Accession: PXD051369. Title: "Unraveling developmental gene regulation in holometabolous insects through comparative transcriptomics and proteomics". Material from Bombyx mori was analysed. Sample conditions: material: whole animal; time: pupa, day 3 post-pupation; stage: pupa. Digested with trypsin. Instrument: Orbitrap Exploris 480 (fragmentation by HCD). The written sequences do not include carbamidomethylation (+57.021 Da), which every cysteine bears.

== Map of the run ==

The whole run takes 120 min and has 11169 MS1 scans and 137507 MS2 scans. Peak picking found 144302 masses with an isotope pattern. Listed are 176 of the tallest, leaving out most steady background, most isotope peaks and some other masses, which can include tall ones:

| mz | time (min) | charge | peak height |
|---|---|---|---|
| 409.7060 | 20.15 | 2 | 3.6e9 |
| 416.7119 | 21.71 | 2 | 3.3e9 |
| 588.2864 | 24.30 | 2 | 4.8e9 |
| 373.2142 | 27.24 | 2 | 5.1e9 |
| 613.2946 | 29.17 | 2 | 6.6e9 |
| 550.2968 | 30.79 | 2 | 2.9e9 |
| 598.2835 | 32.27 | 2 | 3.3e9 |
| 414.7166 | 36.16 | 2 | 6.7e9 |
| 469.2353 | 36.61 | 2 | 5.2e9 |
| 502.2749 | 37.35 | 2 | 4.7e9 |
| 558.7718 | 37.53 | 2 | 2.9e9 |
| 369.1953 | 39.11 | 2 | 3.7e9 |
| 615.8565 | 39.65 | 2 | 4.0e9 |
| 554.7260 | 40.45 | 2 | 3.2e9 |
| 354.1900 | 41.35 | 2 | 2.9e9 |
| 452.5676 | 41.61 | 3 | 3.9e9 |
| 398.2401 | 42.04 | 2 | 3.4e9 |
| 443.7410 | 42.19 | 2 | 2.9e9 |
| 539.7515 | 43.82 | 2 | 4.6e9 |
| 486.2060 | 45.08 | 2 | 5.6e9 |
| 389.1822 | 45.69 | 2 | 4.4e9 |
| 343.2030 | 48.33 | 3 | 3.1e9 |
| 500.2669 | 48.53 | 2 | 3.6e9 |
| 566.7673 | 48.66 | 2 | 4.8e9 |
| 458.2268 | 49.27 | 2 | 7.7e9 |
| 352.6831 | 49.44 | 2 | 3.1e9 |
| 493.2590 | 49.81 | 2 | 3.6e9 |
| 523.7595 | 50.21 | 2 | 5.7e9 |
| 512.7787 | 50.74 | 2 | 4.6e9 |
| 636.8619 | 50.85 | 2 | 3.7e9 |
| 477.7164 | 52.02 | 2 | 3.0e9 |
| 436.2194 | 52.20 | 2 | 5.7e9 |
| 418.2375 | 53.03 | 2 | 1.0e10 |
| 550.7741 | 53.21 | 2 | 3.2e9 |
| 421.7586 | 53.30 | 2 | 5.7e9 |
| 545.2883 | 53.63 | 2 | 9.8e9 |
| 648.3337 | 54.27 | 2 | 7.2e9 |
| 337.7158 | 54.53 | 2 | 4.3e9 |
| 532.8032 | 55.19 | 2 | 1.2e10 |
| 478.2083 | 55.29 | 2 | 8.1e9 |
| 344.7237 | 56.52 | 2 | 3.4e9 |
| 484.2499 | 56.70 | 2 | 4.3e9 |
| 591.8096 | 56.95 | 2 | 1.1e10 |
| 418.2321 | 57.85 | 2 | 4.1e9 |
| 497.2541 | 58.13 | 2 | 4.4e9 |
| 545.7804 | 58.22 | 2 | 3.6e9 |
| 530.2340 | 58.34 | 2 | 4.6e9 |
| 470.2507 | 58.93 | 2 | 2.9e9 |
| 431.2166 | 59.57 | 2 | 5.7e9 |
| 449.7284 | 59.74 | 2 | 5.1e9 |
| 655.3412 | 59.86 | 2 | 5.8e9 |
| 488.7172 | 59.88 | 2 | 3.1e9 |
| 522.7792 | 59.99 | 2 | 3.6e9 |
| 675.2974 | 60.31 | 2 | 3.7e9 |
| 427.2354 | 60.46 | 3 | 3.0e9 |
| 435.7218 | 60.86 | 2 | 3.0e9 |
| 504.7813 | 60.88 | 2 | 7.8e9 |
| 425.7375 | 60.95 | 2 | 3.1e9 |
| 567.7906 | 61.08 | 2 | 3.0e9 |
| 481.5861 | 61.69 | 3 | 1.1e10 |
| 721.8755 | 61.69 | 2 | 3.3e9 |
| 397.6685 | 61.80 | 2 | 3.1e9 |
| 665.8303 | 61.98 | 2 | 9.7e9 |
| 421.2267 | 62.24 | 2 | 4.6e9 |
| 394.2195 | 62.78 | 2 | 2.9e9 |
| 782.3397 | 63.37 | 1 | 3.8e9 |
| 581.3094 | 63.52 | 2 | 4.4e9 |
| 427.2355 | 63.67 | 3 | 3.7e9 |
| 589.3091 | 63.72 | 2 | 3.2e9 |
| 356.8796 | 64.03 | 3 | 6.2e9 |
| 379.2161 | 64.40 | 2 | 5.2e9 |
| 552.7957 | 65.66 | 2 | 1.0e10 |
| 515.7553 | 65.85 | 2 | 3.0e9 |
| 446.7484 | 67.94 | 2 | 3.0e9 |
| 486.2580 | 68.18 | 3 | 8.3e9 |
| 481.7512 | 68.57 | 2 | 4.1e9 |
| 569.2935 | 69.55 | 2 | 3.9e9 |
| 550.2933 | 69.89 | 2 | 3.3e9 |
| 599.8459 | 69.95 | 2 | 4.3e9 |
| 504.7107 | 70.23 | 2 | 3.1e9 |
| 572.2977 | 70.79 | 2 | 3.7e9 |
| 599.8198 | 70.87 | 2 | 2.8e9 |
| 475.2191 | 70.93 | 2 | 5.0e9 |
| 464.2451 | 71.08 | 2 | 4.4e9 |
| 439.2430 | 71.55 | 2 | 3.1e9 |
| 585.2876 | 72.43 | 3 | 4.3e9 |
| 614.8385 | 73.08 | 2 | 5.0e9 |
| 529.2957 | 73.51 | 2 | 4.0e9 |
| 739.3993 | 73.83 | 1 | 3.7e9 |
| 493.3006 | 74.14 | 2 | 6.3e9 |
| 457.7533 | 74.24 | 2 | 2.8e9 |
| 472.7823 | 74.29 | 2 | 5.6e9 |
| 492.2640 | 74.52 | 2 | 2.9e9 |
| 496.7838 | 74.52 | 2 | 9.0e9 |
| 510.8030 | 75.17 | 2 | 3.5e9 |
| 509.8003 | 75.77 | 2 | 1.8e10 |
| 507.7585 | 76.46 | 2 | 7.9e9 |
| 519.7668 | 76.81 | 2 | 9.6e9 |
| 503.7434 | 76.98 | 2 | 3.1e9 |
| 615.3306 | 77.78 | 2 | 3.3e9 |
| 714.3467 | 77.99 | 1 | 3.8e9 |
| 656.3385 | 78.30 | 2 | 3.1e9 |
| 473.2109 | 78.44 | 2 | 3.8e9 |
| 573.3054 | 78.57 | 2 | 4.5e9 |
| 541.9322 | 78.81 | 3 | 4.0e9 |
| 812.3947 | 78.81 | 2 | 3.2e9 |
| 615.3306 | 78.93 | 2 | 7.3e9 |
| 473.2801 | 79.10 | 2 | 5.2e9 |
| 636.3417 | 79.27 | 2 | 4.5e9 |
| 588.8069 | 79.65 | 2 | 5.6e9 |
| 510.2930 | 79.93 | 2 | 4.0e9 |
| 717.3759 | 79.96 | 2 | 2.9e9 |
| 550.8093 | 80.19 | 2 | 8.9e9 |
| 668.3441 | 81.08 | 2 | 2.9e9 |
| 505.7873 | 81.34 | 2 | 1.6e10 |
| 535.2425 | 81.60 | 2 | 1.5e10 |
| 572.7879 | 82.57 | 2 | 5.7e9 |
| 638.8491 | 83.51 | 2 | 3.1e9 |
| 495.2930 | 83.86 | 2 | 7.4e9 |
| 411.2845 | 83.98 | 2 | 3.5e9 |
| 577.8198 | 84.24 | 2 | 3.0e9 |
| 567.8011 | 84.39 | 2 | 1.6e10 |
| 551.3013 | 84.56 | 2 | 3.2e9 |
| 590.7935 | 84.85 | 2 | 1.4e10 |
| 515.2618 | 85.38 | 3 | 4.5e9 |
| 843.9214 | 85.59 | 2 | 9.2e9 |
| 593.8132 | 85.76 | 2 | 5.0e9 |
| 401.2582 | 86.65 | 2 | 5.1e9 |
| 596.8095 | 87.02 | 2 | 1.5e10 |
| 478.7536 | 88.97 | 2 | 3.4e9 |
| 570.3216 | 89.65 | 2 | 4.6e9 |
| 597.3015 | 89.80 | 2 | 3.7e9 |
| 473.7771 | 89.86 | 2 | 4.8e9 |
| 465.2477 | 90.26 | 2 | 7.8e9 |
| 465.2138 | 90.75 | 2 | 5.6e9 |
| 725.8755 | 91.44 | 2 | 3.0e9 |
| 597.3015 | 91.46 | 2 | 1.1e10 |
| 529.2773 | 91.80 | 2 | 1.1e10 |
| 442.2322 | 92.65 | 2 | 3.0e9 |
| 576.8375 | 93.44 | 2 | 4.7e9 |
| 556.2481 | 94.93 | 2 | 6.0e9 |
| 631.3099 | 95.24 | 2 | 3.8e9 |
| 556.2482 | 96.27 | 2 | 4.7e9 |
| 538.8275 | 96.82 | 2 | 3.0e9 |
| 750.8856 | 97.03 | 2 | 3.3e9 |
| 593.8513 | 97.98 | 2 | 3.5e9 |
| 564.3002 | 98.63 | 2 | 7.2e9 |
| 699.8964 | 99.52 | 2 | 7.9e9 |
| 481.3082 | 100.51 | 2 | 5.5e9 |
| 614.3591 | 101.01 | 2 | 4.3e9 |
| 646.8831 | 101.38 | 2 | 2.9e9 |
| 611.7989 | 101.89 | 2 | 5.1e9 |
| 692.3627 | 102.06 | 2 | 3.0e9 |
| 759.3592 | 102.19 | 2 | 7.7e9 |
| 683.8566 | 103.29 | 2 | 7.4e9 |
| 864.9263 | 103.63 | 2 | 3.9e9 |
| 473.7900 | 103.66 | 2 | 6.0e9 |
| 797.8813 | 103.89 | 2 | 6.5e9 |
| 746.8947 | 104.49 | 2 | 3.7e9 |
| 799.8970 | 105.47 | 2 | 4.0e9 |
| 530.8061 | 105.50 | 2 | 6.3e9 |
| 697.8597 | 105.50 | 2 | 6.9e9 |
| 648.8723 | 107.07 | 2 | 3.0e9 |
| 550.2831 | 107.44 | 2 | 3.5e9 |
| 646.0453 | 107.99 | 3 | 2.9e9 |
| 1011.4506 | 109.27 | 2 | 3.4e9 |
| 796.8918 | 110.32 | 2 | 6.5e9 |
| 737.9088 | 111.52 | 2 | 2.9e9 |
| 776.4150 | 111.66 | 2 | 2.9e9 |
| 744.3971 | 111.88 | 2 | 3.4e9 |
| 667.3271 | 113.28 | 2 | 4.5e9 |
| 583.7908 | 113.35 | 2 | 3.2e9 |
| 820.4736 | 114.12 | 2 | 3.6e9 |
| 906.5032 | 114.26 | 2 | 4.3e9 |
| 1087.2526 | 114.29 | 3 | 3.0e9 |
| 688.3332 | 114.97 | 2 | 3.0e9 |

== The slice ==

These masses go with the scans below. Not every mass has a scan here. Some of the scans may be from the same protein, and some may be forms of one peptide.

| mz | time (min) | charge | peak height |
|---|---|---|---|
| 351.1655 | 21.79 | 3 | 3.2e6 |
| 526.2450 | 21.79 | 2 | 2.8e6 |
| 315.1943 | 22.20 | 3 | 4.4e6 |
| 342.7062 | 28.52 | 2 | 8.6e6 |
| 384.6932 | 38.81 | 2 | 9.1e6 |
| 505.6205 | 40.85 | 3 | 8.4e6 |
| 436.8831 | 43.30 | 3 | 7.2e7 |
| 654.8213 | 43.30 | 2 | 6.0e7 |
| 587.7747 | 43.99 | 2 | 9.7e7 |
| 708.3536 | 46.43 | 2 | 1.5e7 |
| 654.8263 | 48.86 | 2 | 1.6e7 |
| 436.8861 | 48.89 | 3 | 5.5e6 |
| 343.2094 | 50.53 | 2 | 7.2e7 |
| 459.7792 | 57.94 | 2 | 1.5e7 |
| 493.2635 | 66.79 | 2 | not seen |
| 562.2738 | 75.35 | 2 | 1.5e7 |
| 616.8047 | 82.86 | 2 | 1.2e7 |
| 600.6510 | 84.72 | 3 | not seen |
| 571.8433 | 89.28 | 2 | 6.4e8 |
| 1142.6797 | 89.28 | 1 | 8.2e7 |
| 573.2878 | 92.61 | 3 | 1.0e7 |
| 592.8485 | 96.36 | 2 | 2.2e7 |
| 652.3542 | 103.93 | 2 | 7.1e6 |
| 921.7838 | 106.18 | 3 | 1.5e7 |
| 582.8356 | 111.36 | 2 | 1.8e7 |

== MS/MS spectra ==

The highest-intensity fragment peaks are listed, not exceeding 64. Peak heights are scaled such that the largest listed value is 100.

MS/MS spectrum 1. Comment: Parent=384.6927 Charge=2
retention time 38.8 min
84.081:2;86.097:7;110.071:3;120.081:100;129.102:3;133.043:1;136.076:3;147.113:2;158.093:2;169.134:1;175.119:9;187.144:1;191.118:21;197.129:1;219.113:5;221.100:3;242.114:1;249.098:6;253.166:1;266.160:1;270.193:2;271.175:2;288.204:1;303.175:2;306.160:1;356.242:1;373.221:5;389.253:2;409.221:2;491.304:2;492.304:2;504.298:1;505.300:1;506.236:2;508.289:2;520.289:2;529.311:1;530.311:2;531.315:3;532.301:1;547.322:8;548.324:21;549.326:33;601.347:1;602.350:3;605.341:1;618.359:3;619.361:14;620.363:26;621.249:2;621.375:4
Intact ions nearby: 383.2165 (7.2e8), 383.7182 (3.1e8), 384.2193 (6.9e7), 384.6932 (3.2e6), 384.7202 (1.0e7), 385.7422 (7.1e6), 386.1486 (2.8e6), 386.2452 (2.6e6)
Ranking: unknown

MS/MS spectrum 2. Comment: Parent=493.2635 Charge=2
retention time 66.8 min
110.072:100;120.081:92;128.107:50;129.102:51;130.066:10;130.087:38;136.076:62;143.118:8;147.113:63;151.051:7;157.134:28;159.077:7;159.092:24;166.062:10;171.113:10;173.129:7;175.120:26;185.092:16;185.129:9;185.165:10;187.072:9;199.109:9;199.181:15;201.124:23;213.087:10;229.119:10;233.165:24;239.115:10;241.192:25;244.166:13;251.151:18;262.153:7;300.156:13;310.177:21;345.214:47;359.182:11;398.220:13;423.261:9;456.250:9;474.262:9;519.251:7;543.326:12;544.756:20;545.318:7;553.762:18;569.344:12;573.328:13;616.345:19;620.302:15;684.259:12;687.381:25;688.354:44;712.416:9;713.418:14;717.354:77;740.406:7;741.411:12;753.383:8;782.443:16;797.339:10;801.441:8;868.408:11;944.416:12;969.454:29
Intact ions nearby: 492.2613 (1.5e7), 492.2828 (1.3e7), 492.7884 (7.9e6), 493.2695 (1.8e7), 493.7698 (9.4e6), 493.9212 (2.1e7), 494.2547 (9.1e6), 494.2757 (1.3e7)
Ranking:
1) [Acetyl]-AAIDVEPTK [confident, 99%]
Protein: Septin (101740267, A0A8R2ANW9)
Ion assignments: 147.11: y1, 345.21: y3, 474.26: y4, 573.33: y5, 688.35: y6, 801.44: y7, 185.09: b2, 129.10: y1-H2O, 130.09: y1-NH3, 456.25: y4-H2O, 229.12: y4-NH3 2+
Probable second peptide in the scan: IFLHTDTNDLYK, charge 3, m/z 493.92; its peaks: 310.18: y2, 423.26: y3, 753.38: y6, 868.41: y7, 969.45: y8

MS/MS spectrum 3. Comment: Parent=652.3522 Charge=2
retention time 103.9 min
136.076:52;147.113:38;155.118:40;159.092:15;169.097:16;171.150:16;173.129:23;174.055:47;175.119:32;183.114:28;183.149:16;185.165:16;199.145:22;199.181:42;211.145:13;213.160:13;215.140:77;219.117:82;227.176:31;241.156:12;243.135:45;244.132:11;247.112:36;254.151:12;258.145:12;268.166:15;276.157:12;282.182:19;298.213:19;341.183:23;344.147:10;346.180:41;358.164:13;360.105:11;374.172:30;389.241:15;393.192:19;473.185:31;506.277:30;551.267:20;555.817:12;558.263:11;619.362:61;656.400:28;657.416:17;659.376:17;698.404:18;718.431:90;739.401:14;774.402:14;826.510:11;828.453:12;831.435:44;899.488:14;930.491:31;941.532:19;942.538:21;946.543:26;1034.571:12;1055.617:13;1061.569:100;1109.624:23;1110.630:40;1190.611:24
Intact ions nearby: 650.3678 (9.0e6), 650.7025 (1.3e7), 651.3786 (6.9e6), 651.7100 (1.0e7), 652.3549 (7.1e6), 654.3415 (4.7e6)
Ranking:
1) LEDDIVLLMSR [confident, 99%]
Protein: DNA topoisomerase 2 (TOP2, O16140)
Ion assignments: 175.12: y1, 393.19: y3, 506.28: y4, 619.36: y5, 718.43: y6, 946.54: y8, 1061.57: y9, 1190.61: y10, 243.14: b2, 358.16: b3, 473.19: b4, 215.14: a2, 344.15: internal DDI, 360.11: internal EDD
Probable second peptide in the scan: M[Oxidation]VVVLPDKIDGLPAVLEK, charge 3, m/z 651.38; its peaks: 147.11: y1, 247.11: b2, 276.16: y2, 346.18: b3, 389.24: y3, 656.40: y6, 826.51: y8, 941.53: y9

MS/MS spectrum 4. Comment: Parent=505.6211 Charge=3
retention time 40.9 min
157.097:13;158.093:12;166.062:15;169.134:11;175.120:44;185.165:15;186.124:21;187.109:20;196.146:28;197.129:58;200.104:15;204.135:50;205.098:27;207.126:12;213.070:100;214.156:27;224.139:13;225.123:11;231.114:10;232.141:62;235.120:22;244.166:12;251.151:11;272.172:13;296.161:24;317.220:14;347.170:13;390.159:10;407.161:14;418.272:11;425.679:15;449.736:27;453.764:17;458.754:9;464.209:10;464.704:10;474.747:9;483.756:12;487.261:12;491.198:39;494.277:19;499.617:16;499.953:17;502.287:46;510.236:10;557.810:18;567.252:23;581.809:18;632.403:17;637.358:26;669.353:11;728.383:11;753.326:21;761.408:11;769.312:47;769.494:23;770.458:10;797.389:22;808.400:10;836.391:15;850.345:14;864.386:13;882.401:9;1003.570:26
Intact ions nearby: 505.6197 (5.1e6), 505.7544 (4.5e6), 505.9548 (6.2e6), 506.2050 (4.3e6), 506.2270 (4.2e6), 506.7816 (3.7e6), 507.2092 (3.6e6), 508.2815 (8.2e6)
Ranking:
1) QLAAQPHHTLTLGK [confident, 99%]
Protein: Septin (101740267, A0A8R2ANW9)
Ion assignments: 204.14: y2, 317.22: y3, 418.27: y4, 632.40: y6, 453.76: y8 2+, 1003.57: y9, 502.29: y9 2+, 637.36: y12 2+, 186.12: y2-H2O, 187.11: y2-NH3, 557.81: y10-NH3 2+, 224.14: b2-H2O, 225.12: b2-NH3, 296.16: b3-NH3, 494.28: b5-H2O, 728.38: b7-H2O, 483.76: b9-H2O 2+, 214.16: a2, 499.62: precursor-H2O 3+, 499.95: precursor-NH3 3+

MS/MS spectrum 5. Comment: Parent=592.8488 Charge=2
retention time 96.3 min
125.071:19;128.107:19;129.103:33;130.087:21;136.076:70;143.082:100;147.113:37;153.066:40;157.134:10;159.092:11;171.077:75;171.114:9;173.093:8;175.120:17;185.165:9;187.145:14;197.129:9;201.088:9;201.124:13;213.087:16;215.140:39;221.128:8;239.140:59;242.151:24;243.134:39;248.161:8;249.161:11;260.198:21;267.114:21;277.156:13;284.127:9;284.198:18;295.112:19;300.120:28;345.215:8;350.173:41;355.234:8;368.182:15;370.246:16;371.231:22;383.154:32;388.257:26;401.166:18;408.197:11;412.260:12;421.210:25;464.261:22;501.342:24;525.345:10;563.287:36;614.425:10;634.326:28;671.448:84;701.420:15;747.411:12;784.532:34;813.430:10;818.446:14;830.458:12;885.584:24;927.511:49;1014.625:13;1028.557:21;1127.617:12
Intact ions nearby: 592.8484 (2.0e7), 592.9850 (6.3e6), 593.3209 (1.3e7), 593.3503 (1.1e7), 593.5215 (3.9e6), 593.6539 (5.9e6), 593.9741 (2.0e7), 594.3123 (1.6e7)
Ranking:
1) [Acetyl]-GAETLGLIQLK [fairly confident, 85%]
Protein: Phosphoserine aminotransferase (692964, Q2F5M8)
Ion assignments: 147.11: y1, 260.20: y2, 388.26: y3, 501.34: y4, 614.43: y5, 671.45: y6, 784.53: y7, 885.58: y8, 1014.63: y9, 171.08: b2, 300.12: b3, 401.17: b4, 129.10: y1-H2O, 130.09: y1-NH3, 370.25: y3-H2O, 371.23: y3-NH3, 153.07: b2-H2O, 383.15: b4-H2O, 143.08: a2, 171.11: internal LG, 173.09: internal AE-CO, 187.15: internal TL-CO, 197.13: internal TL-H2O, 201.09: internal AE, 215.14: internal TL, 242.15: internal IQ, 284.20: internal LGL, 355.23: internal LIQ, 412.26: internal GLIQ

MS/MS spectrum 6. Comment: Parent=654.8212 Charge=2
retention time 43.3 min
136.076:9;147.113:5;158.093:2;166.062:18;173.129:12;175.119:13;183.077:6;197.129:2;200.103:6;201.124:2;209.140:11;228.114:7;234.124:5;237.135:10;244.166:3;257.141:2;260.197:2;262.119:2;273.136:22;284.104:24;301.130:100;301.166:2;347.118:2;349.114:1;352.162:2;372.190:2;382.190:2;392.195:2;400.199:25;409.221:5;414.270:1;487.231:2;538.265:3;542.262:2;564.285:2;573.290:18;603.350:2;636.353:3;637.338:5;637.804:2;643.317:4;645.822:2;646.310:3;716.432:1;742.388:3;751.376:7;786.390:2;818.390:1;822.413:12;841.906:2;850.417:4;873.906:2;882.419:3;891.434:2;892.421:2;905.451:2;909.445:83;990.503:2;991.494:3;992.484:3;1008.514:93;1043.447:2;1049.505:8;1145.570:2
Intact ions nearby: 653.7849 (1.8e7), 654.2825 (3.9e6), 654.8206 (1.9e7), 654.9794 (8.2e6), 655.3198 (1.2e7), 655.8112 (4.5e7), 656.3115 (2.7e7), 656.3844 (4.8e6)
Ranking:
1) KIEDDAVEFSR [fairly confident, 90%]
Protein: Septin (101740267, A0A8R2ANW9)
Ion assignments: 175.12: y1, 409.22: y3, 538.27: y4, 637.34: y5, 158.09: y1-NH3, 392.20: y3-NH3, 882.42: b8-H2O, 645.82: precursor-H2O 2+, 646.31: precursor-NH3 2+

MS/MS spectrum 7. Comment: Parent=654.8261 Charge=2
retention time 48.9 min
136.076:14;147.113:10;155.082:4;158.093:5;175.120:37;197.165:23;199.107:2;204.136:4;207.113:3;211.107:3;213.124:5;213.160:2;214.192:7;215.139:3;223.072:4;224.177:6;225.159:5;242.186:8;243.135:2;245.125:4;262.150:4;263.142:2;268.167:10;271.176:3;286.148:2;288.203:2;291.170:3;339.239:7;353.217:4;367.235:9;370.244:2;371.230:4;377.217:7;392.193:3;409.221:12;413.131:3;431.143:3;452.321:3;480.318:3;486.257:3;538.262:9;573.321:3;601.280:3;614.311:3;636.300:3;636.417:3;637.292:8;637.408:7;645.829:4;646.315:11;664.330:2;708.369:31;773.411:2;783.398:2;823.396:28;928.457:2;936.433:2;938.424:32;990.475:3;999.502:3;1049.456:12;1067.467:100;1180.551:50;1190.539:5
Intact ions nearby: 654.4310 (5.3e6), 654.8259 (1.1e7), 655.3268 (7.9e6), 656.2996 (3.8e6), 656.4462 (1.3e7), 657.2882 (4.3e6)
The same precursor as scan 6, but 6 min later. Shared peaks include that scan's y1, y3 and y4.
Ranking:
1) KIEDDAVEFSR [confident, 99%]
Protein: Septin (101740267, A0A8R2ANW9)
Ion assignments: 175.12: y1, 262.15: y2, 409.22: y3, 538.26: y4, 708.37: y6, 823.40: y7, 938.42: y8, 1067.47: y9, 1180.55: y10, 242.19: b2, 371.23: b3, 486.26: b4, 601.28: b5, 158.09: y1-NH3, 245.13: y2-NH3, 392.19: y3-NH3, 1049.46: y9-H2O, 224.18: b2-H2O, 225.16: b2-NH3, 353.22: b3-H2O, 214.19: a2, 646.32: precursor-NH3 2+, 215.14: internal IE-CO, 243.14: internal IE, 431.14: internal EDDA

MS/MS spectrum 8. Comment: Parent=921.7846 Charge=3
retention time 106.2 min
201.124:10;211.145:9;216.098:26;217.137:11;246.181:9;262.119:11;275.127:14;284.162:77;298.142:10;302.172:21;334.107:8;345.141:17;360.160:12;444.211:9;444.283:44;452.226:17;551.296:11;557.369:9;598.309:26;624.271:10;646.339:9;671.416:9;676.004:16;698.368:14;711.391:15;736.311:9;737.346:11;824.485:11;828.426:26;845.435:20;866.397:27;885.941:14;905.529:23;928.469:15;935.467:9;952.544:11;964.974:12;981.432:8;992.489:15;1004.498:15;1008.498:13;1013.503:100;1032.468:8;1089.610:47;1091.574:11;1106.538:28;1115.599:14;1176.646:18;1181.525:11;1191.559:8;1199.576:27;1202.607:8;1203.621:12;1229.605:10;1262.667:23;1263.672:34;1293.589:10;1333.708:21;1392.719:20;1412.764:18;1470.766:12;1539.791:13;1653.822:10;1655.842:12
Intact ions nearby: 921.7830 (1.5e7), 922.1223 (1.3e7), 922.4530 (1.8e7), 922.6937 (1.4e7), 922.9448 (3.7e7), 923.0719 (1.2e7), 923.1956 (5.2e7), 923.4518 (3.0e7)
Ranking:
1) STLMDSLFNTNFESSPSPHNLPTVK [confident, 99%]
Protein: Septin (101740267, A0A8R2ANW9)
Ion assignments: 246.18: y2, 444.28: y4, 557.37: y5, 671.42: y6, 905.53: y8, 1089.61: y10, 1176.65: y11, 1263.67: y12, 1392.72: y13, 1539.79: y14, 1653.82: y15, 1008.50: y18 2+, 302.17: b3, 284.16: b3-H2O, 334.11: internal MDS, 360.16: internal LMD
Probable second peptide in the scan: HHWYLEPSMYESDVM[Oxidation]FFVYNR, charge 3, m/z 922.74; its peaks: 275.13: b2, 452.23: y3, 551.30: y4, 624.27: b4, 698.37: y5, 845.44: y6, 866.40: b6, 1181.53: b9

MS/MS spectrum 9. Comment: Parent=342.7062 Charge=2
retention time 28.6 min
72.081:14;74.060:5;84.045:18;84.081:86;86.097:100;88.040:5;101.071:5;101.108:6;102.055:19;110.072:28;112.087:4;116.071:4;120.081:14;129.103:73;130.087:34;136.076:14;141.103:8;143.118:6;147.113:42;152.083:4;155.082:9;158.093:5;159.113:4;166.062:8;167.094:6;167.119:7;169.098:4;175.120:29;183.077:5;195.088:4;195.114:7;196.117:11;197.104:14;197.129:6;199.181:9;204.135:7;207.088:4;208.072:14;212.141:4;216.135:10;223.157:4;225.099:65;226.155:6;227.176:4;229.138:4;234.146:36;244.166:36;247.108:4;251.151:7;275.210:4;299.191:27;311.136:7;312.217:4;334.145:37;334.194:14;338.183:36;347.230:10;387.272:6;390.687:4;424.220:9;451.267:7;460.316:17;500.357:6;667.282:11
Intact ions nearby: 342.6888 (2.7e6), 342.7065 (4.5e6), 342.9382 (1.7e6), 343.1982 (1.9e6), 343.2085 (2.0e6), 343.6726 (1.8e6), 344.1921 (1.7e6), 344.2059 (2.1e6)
Ranking: none found

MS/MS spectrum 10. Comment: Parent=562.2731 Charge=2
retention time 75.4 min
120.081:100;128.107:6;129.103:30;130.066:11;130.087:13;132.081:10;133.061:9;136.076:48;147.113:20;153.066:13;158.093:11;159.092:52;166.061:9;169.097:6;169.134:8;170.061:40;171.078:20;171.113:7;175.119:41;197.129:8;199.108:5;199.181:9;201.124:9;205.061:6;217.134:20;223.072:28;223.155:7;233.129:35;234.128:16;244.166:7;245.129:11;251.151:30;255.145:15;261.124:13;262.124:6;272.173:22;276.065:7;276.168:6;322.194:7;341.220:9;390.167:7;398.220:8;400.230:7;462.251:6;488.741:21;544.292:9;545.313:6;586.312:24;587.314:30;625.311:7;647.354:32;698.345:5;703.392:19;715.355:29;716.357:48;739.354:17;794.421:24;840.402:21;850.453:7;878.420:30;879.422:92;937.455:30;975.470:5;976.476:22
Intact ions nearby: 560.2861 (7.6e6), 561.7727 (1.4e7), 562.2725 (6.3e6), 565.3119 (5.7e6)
Ranking:
1) WPTNYWTR [confident, 98%]
Protein: Triose-phosphate transporter-like protein (TPT, D7R261)
Ion assignments: 175.12: y1, 276.17: y2, 462.25: y3, 625.31: y4, 739.35: y5, 840.40: y6, 937.46: y7, 158.09: y1-NH3, 136.08: immonium Y, 159.09: immonium W
Probable second peptide in the scan: FPYEWQPR, charge 2, m/z 561.77; its peaks: 245.13: b2, 272.17: y2, 400.23: y3, 586.31: y4, 715.36: y5, 878.42: y6, 975.47: y7

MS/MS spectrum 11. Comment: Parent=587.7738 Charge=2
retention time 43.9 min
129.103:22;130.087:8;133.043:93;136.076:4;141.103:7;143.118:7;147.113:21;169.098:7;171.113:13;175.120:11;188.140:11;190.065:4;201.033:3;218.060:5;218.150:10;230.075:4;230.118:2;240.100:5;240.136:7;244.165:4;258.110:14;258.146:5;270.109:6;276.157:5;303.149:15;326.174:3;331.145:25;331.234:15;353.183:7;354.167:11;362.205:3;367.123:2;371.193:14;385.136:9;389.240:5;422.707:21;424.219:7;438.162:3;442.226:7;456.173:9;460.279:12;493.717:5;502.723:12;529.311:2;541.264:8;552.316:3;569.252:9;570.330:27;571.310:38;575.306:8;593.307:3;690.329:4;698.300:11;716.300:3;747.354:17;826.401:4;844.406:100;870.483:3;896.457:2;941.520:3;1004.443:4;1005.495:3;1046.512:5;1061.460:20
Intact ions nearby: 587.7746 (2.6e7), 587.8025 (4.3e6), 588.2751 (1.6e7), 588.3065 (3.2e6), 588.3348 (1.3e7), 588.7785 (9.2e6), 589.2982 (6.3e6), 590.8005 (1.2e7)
Ranking:
1) IGCPGDDALEK [confident, 99%]
Protein: Phosphoserine aminotransferase (692964, Q2F5M8)
Ion assignments: 147.11: y1, 276.16: y2, 389.24: y3, 460.28: y4, 575.31: y5, 690.33: y6, 747.35: y7, 844.41: y8, 422.71: y8 2+, 1004.44: y9, 502.72: y9 2+, 1061.46: y10, 171.11: b2, 331.15: b3, 129.10: y1-H2O, 130.09: y1-NH3, 258.15: y2-H2O, 826.40: y8-H2O, 493.72: y9-H2O 2+, 143.12: a2, 303.15: a3, 190.07: internal GC-CO, 218.06: internal GC, 270.11: internal PGD, 385.14: internal PGDD, 456.17: internal PGDDA, 133.04: immonium C(cam)

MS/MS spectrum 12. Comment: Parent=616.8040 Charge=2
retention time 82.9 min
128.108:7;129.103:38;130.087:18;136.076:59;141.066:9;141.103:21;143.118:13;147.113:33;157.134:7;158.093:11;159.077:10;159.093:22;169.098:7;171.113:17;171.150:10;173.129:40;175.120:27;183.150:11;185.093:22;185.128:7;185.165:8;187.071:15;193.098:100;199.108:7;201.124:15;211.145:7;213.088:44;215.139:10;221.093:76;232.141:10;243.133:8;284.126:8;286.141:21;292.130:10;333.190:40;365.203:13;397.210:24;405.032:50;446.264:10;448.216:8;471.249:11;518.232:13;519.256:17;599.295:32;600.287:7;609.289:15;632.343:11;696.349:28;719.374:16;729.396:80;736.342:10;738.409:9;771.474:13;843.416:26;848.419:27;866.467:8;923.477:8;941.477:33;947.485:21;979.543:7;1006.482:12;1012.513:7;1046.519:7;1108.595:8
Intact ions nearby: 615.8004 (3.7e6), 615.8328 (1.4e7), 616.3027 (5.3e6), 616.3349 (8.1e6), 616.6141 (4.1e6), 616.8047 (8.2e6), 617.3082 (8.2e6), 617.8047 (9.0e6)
Ranking:
1) GYAPDPIADWK [confident, 99%]
Protein: DNA topoisomerase 2 (TOP2, O16140)
Ion assignments: 147.11: y1, 333.19: y2, 448.22: y3, 519.26: y4, 632.34: y5, 729.40: y6, 365.20: y6 2+, 941.48: y8, 1012.51: y9, 221.09: b2, 292.13: b3, 129.10: y1-H2O, 130.09: y1-NH3, 193.10: a2, 141.10: internal AP-CO, 157.13: internal IA-CO, 159.08: internal AD-CO, 169.10: internal AP, 183.15: internal PI-CO, 185.09: internal PD-CO, 185.13: internal IA, 187.07: internal AD, 211.15: internal PI, 213.09: internal PD, 284.13: internal APD, 397.21: internal DPIA, 609.29: internal PDPIAD, 136.08: immonium Y, 159.09: immonium W

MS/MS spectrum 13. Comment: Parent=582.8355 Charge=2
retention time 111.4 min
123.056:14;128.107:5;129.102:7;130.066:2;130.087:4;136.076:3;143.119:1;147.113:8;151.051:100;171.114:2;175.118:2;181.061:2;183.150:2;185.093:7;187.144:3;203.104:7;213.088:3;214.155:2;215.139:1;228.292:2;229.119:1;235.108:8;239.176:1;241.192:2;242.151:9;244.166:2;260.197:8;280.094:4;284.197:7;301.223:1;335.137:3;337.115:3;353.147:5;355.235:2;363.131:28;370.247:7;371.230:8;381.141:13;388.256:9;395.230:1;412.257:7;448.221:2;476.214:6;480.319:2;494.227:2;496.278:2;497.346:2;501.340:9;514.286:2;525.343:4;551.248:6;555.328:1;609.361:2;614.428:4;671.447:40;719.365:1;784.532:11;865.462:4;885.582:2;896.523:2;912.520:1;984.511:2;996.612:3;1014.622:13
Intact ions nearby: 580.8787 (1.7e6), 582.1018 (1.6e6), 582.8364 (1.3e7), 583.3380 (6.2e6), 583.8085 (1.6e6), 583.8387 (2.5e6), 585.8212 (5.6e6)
Ranking: unassigned

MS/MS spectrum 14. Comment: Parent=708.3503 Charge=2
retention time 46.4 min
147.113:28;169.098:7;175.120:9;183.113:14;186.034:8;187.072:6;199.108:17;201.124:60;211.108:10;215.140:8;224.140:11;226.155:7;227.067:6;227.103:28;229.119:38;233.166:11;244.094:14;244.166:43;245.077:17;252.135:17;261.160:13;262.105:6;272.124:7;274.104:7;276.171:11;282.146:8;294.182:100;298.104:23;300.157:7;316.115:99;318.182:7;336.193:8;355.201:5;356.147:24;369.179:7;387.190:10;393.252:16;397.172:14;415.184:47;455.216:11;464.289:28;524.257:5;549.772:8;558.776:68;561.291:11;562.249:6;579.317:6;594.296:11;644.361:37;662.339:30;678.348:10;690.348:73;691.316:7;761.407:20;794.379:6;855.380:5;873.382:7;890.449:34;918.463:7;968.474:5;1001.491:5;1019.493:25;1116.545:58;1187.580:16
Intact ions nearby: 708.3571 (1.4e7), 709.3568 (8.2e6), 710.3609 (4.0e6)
Ranking:
1) EVAPEEVTSTEPK [confident, 99%]
Protein: Uncharacterized protein (101740613, A0A8R2AR99)
Ion assignments: 147.11: y1, 244.17: y2, 561.29: y5, 662.34: y6, 761.41: y7, 890.45: y8, 1019.49: y9, 1116.55: y10, 558.78: y10 2+, 1187.58: y11, 594.30: y11 2+, 229.12: b2, 300.16: b3, 226.16: y2-H2O, 355.20: y3-H2O, 1001.49: y9-H2O, 549.77: y10-H2O 2+, 211.11: b2-H2O, 282.15: b3-H2O, 201.12: a2, 356.15: internal PEE, 415.18: internal STEP, 455.22: internal PEEV

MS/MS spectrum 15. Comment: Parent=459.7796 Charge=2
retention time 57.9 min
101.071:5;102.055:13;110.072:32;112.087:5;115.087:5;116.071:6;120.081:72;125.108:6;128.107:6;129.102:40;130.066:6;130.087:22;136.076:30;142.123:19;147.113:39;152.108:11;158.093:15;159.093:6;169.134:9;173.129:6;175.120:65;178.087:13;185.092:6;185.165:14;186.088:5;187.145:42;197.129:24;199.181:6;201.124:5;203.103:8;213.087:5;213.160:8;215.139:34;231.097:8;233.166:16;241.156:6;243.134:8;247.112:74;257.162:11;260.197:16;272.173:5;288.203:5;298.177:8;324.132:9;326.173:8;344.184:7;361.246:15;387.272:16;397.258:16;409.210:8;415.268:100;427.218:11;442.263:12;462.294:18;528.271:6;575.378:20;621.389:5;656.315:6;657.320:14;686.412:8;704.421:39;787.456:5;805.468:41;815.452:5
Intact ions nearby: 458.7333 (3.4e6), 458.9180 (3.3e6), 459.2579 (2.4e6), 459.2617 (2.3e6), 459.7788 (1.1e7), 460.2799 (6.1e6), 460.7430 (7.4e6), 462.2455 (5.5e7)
Ranking:
1) LTELTTLK [confident, 99%]
Protein: DNA topoisomerase 2 (TOP2, O16140)
Ion assignments: 147.11: y1, 260.20: y2, 361.25: y3, 462.29: y4, 575.38: y5, 704.42: y6, 805.47: y7, 215.14: b2, 344.18: b3, 129.10: y1-H2O, 130.09: y1-NH3, 686.41: y6-H2O, 787.46: y7-H2O, 197.13: b2-H2O, 326.17: b3-H2O, 187.15: a2, 102.06: immonium E

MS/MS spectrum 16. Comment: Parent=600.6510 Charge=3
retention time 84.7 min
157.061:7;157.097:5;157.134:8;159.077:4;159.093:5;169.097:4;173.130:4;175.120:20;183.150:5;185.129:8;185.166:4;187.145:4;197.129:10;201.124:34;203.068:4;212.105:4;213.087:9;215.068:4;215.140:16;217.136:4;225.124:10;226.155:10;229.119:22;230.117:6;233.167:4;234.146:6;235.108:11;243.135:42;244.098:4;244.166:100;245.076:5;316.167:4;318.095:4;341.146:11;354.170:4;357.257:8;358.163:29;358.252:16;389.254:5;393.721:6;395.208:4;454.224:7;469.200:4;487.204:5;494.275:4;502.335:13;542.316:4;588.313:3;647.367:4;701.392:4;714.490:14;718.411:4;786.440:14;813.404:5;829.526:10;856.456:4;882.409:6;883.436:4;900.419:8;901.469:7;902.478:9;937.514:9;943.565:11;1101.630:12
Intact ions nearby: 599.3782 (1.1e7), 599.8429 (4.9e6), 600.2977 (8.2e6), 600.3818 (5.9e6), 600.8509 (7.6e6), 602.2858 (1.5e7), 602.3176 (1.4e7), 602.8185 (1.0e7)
Ranking:
1) LSGHVGFDSLPDQLVSK picked at isotope +1 [leaning, 80%]
Protein: Septin (101740267, A0A8R2ANW9), if the peptide is right
Ion assignments: 234.15: y2, 786.44: y7, 393.72: y7 2+, 201.12: b2, 395.21: b4, 494.28: b5, 813.40: b8, 900.42: b9, 215.14: y4-NH3 2+, 882.41: b9-H2O, 173.13: a2

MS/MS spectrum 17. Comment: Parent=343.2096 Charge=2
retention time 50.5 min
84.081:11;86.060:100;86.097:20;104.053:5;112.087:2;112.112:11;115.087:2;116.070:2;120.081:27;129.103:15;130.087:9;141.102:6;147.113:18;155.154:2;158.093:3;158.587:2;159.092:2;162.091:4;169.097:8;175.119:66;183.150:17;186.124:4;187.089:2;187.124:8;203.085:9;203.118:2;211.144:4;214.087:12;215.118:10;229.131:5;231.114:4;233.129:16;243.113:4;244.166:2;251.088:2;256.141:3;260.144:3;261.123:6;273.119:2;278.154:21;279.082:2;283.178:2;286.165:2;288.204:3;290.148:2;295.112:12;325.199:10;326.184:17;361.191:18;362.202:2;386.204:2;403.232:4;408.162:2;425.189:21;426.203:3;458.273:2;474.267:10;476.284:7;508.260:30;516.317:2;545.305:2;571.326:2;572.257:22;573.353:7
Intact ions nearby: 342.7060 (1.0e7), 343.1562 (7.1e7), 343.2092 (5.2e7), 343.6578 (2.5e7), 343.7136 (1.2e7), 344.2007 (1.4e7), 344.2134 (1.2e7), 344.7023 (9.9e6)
Ranking:
1) KGPTGPK picked at isotope +1 [doubtful, 25%]
Protein: Uncharacterized protein (A0A8R2M9A9), if the peptide is right
Ion assignments: 147.11: y1, 244.17: y2, 186.12: b2, 283.18: b3, 129.10: y1-H2O, 130.09: y1-NH3, 169.10: b2-NH3, 84.08: immonium K-NH3

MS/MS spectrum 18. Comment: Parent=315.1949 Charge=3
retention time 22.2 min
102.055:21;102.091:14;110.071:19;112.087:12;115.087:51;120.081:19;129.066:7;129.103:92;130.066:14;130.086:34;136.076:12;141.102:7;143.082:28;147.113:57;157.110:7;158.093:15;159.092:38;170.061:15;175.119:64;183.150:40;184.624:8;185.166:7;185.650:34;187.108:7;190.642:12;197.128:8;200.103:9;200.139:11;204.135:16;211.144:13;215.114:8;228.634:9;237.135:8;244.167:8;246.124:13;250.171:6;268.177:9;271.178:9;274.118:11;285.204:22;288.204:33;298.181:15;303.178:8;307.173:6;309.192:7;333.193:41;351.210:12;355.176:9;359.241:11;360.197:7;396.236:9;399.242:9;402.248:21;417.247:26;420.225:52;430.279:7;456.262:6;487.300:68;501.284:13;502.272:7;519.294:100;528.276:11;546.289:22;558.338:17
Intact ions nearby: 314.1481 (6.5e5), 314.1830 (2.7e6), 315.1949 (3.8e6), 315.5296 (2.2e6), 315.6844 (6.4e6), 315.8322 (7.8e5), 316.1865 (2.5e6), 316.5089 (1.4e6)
Ranking:
1) KRLEELR [leaning, 75%]
2) RKLEEIR [doubtful, 15%]
Protein: Septin (101740267, A0A8R2ANW9), if the peptide is right
Ion assignments for the first candidate: 175.12: y1, 288.20: y2, 417.25: y3, 546.29: y4, 285.20: b2, 157.11: y1-H2O, 158.09: y1-NH3, 271.18: y2-NH3, 528.28: y4-H2O, 268.18: b2-NH3, 190.64: b3-H2O 2+, 309.19: precursor-H2O 3+, 102.06: immonium E, 112.09: immonium R-NH3

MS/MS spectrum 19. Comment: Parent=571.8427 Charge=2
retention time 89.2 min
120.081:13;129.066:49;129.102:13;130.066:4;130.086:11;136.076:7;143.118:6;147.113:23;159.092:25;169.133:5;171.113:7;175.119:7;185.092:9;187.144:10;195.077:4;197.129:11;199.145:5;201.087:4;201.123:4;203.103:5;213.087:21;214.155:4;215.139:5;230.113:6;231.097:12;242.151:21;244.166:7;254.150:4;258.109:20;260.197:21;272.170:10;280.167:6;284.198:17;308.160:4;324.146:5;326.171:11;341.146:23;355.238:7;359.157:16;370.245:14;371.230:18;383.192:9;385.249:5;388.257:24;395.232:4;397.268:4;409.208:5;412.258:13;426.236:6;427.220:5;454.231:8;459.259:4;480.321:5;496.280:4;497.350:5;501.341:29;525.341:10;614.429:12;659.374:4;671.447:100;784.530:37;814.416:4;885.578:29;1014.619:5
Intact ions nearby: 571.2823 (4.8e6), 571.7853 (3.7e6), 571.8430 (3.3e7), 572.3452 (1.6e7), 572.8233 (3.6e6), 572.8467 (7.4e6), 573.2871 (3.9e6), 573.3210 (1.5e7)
Relative to scan 5, the neutral mass is about 42.01 Da lighter. Recurring here: that scan's y2, y3, y4, y5, y6, y7, y8 and y9. Shifted by that mass: that scan's b2 to 129.07, b3 to 258.11, b4 to 359.16.
Ranking:
1) GAETLGLIQLK [confident, 99%]
Protein: Phosphoserine aminotransferase (692964, Q2F5M8)
Ion assignments: 147.11: y1, 260.20: y2, 388.26: y3, 501.34: y4, 614.43: y5, 671.45: y6, 784.53: y7, 885.58: y8, 1014.62: y9, 129.07: b2, 258.11: b3, 359.16: b4, 129.10: y1-H2O, 130.09: y1-NH3, 370.25: y3-H2O, 371.23: y3-NH3, 341.15: b4-H2O, 454.23: b5-H2O, 230.11: a3, 143.12: internal LG-CO, 171.11: internal LG, 187.14: internal TL-CO, 197.13: internal TL-H2O, 201.09: internal AE, 203.10: internal ET-CO, 213.09: internal ET-H2O, 214.16: internal IQ-CO, 215.14: internal TL, 231.10: internal ET, 242.15: internal IQ, 284.20: internal LGL, 355.24: internal LIQ, 412.26: internal GLIQ

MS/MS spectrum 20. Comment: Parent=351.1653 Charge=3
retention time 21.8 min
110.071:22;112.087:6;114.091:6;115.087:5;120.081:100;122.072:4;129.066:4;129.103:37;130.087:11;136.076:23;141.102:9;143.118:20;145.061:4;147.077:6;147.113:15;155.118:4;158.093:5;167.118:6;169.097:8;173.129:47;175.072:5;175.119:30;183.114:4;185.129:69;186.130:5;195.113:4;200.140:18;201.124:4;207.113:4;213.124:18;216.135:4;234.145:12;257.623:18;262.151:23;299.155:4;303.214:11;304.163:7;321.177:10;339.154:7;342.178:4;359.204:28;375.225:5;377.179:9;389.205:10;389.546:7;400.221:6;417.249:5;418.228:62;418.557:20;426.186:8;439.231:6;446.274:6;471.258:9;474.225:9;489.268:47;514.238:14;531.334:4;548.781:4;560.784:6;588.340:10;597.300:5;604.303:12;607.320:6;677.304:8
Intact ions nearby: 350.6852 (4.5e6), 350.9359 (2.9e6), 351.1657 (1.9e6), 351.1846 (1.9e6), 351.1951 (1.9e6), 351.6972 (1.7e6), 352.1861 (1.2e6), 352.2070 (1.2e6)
Ranking:
1) SLSSYHDSR [confident, 99%]
Protein: Septin (101740267, A0A8R2ANW9)
Ion assignments: 175.12: y1, 262.15: y2, 377.18: y3, 514.24: y4, 257.62: y4 2+, 677.30: y5, 339.15: y5 2+, 426.19: y7 2+, 201.12: b2, 158.09: y1-NH3, 183.11: b2-H2O, 173.13: a2, 110.07: immonium H, 112.09: immonium R-NH3, 136.08: immonium Y

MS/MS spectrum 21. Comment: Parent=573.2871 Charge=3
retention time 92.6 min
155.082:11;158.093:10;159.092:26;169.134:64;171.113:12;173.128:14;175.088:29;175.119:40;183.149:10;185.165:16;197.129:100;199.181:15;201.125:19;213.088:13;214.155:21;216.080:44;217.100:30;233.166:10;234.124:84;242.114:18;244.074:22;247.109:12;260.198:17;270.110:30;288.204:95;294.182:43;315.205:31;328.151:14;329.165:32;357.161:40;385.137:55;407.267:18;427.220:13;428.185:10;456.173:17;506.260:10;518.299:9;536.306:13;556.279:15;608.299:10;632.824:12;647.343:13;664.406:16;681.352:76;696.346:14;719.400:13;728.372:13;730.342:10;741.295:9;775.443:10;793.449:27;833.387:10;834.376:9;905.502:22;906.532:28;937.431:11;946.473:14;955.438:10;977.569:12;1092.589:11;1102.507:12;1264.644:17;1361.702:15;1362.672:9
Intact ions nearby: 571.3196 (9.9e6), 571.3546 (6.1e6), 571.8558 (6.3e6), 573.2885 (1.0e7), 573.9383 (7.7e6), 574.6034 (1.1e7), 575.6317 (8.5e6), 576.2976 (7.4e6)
Ranking:
1) [Delta:H(2)C(2)]-IGCPGDDALEKEFLK [fairly confident, 90%]
Protein: Phosphoserine aminotransferase (692964, Q2F5M8)
Ion assignments: 260.20: y2, 407.27: y3, 536.31: y4, 664.41: y5, 793.45: y6, 906.53: y7, 977.57: y8, 1092.59: y9, 1264.64: y11, 632.82: y11 2+, 1361.70: y12, 681.35: y12 2+, 197.13: b2, 357.16: b3, 741.30: b7, 518.30: y4-H2O, 775.44: y6-H2O, 169.13: a2, 329.17: a3, 270.11: internal PGD, 385.14: internal PGDD, 456.17: internal PGDDA

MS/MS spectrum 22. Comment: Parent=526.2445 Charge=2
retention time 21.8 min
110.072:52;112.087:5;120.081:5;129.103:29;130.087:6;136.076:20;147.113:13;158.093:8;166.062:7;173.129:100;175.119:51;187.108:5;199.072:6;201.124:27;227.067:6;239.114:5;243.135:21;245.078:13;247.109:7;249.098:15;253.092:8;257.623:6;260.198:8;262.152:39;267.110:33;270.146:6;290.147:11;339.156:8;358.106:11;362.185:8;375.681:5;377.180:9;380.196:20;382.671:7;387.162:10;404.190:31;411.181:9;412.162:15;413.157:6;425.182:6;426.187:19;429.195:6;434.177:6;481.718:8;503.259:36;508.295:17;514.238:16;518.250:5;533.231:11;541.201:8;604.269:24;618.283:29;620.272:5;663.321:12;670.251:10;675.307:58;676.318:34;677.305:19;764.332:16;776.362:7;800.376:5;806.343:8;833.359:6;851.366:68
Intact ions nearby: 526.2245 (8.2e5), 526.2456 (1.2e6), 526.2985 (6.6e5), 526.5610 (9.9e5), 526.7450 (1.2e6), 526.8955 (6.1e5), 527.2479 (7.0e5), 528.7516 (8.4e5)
The same neutral mass as scan 20, at another charge and at about the same time. Recurring here: scan 20's y1, y2, y3, y4, y4 2+, y5, y5 2+ and y7 2+.
Ranking:
1) SLSSYHDSR [confident, 99%]
Protein: Septin (101740267, A0A8R2ANW9)
Ion assignments: 175.12: y1, 262.15: y2, 377.18: y3, 514.24: y4, 257.62: y4 2+, 677.31: y5, 339.16: y5 2+, 764.33: y6, 382.67: y6 2+, 851.37: y7, 426.19: y7 2+, 201.12: b2, 675.31: b6, 158.09: y1-NH3, 833.36: y7-H2O, 270.15: b3-H2O, 173.13: a2, 253.09: internal HD, 110.07: immonium H, 112.09: immonium R-NH3, 136.08: immonium Y

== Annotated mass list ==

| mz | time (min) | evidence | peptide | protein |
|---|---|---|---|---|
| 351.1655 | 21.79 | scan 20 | SLSSYHDSR | Septin (A0A8R2ANW9) |
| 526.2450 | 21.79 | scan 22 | SLSSYHDSR | Septin (A0A8R2ANW9) |
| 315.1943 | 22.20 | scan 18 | KRLEELR (uncertain) | Septin (A0A8R2ANW9), if the peptide is right |
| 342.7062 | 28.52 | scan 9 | unlabelled | - |
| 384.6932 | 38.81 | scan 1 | unlabelled | - |
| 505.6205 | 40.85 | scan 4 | QLAAQPHHTLTLGK | Septin (A0A8R2ANW9) |
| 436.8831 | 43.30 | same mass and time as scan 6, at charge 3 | KIEDDAVEFSR | Septin (A0A8R2ANW9) |
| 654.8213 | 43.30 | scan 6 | KIEDDAVEFSR | Septin (A0A8R2ANW9) |
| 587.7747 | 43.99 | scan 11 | IGCPGDDALEK | Phosphoserine aminotransferase (Q2F5M8) |
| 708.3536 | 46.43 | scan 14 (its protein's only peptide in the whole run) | EVAPEEVTSTEPK | Uncharacterized protein (A0A8R2AR99) (rests on one peptide) |
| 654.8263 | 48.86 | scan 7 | KIEDDAVEFSR | Septin (A0A8R2ANW9) |
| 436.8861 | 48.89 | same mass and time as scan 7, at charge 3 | KIEDDAVEFSR | Septin (A0A8R2ANW9) |
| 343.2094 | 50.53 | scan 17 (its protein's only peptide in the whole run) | KGPTGPK picked at isotope +1 (only a guess) | Uncharacterized protein (A0A8R2M9A9), if the peptide is right (rests on one peptide) |
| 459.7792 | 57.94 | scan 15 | LTELTTLK | TOP2 |
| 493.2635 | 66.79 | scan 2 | [Acetyl]-AAIDVEPTK | Septin (A0A8R2ANW9) |
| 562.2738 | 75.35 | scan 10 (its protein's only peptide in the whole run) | WPTNYWTR | TPT (rests on one peptide) |
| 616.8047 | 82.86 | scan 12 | GYAPDPIADWK | TOP2 |
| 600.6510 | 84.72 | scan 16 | LSGHVGFDSLPDQLVSK picked at isotope +1 (uncertain) | Septin (A0A8R2ANW9), if the peptide is right |
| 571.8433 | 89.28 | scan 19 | GAETLGLIQLK | Phosphoserine aminotransferase (Q2F5M8) |
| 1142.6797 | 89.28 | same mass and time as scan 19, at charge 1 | GAETLGLIQLK | Phosphoserine aminotransferase (Q2F5M8) |
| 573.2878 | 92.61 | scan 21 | [Delta:H(2)C(2)]-IGCPGDDALEKEFLK | Phosphoserine aminotransferase (Q2F5M8) |
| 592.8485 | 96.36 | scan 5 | [Acetyl]-GAETLGLIQLK | Phosphoserine aminotransferase (Q2F5M8) |
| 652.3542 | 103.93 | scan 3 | LEDDIVLLMSR | TOP2 |
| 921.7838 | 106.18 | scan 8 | STLMDSLFNTNFESSPSPHNLPTVK | Septin (A0A8R2ANW9) |
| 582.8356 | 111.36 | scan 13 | unlabelled | - |

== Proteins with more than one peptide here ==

- Scans 2, 4, 6, 7, 8, 20 and 22: 5 peptides of Septin (101740267, A0A8R2ANW9). These scans cover residues 2-10, 57-81, 140-148, 389-399 and 402-415 of its 419 residues. Scans 16 and 18 may belong here too.
- Scans 3, 12 and 15: 3 peptides of DNA topoisomerase 2 (TOP2, O16140). These scans cover residues 240-250, 1087-1097 and 1173-1180 of its 1547 residues.
- Scans 5, 11, 19 and 21: 3 peptides of Phosphoserine aminotransferase (692964, Q2F5M8). These scans cover residues 302-327 of its 364 residues.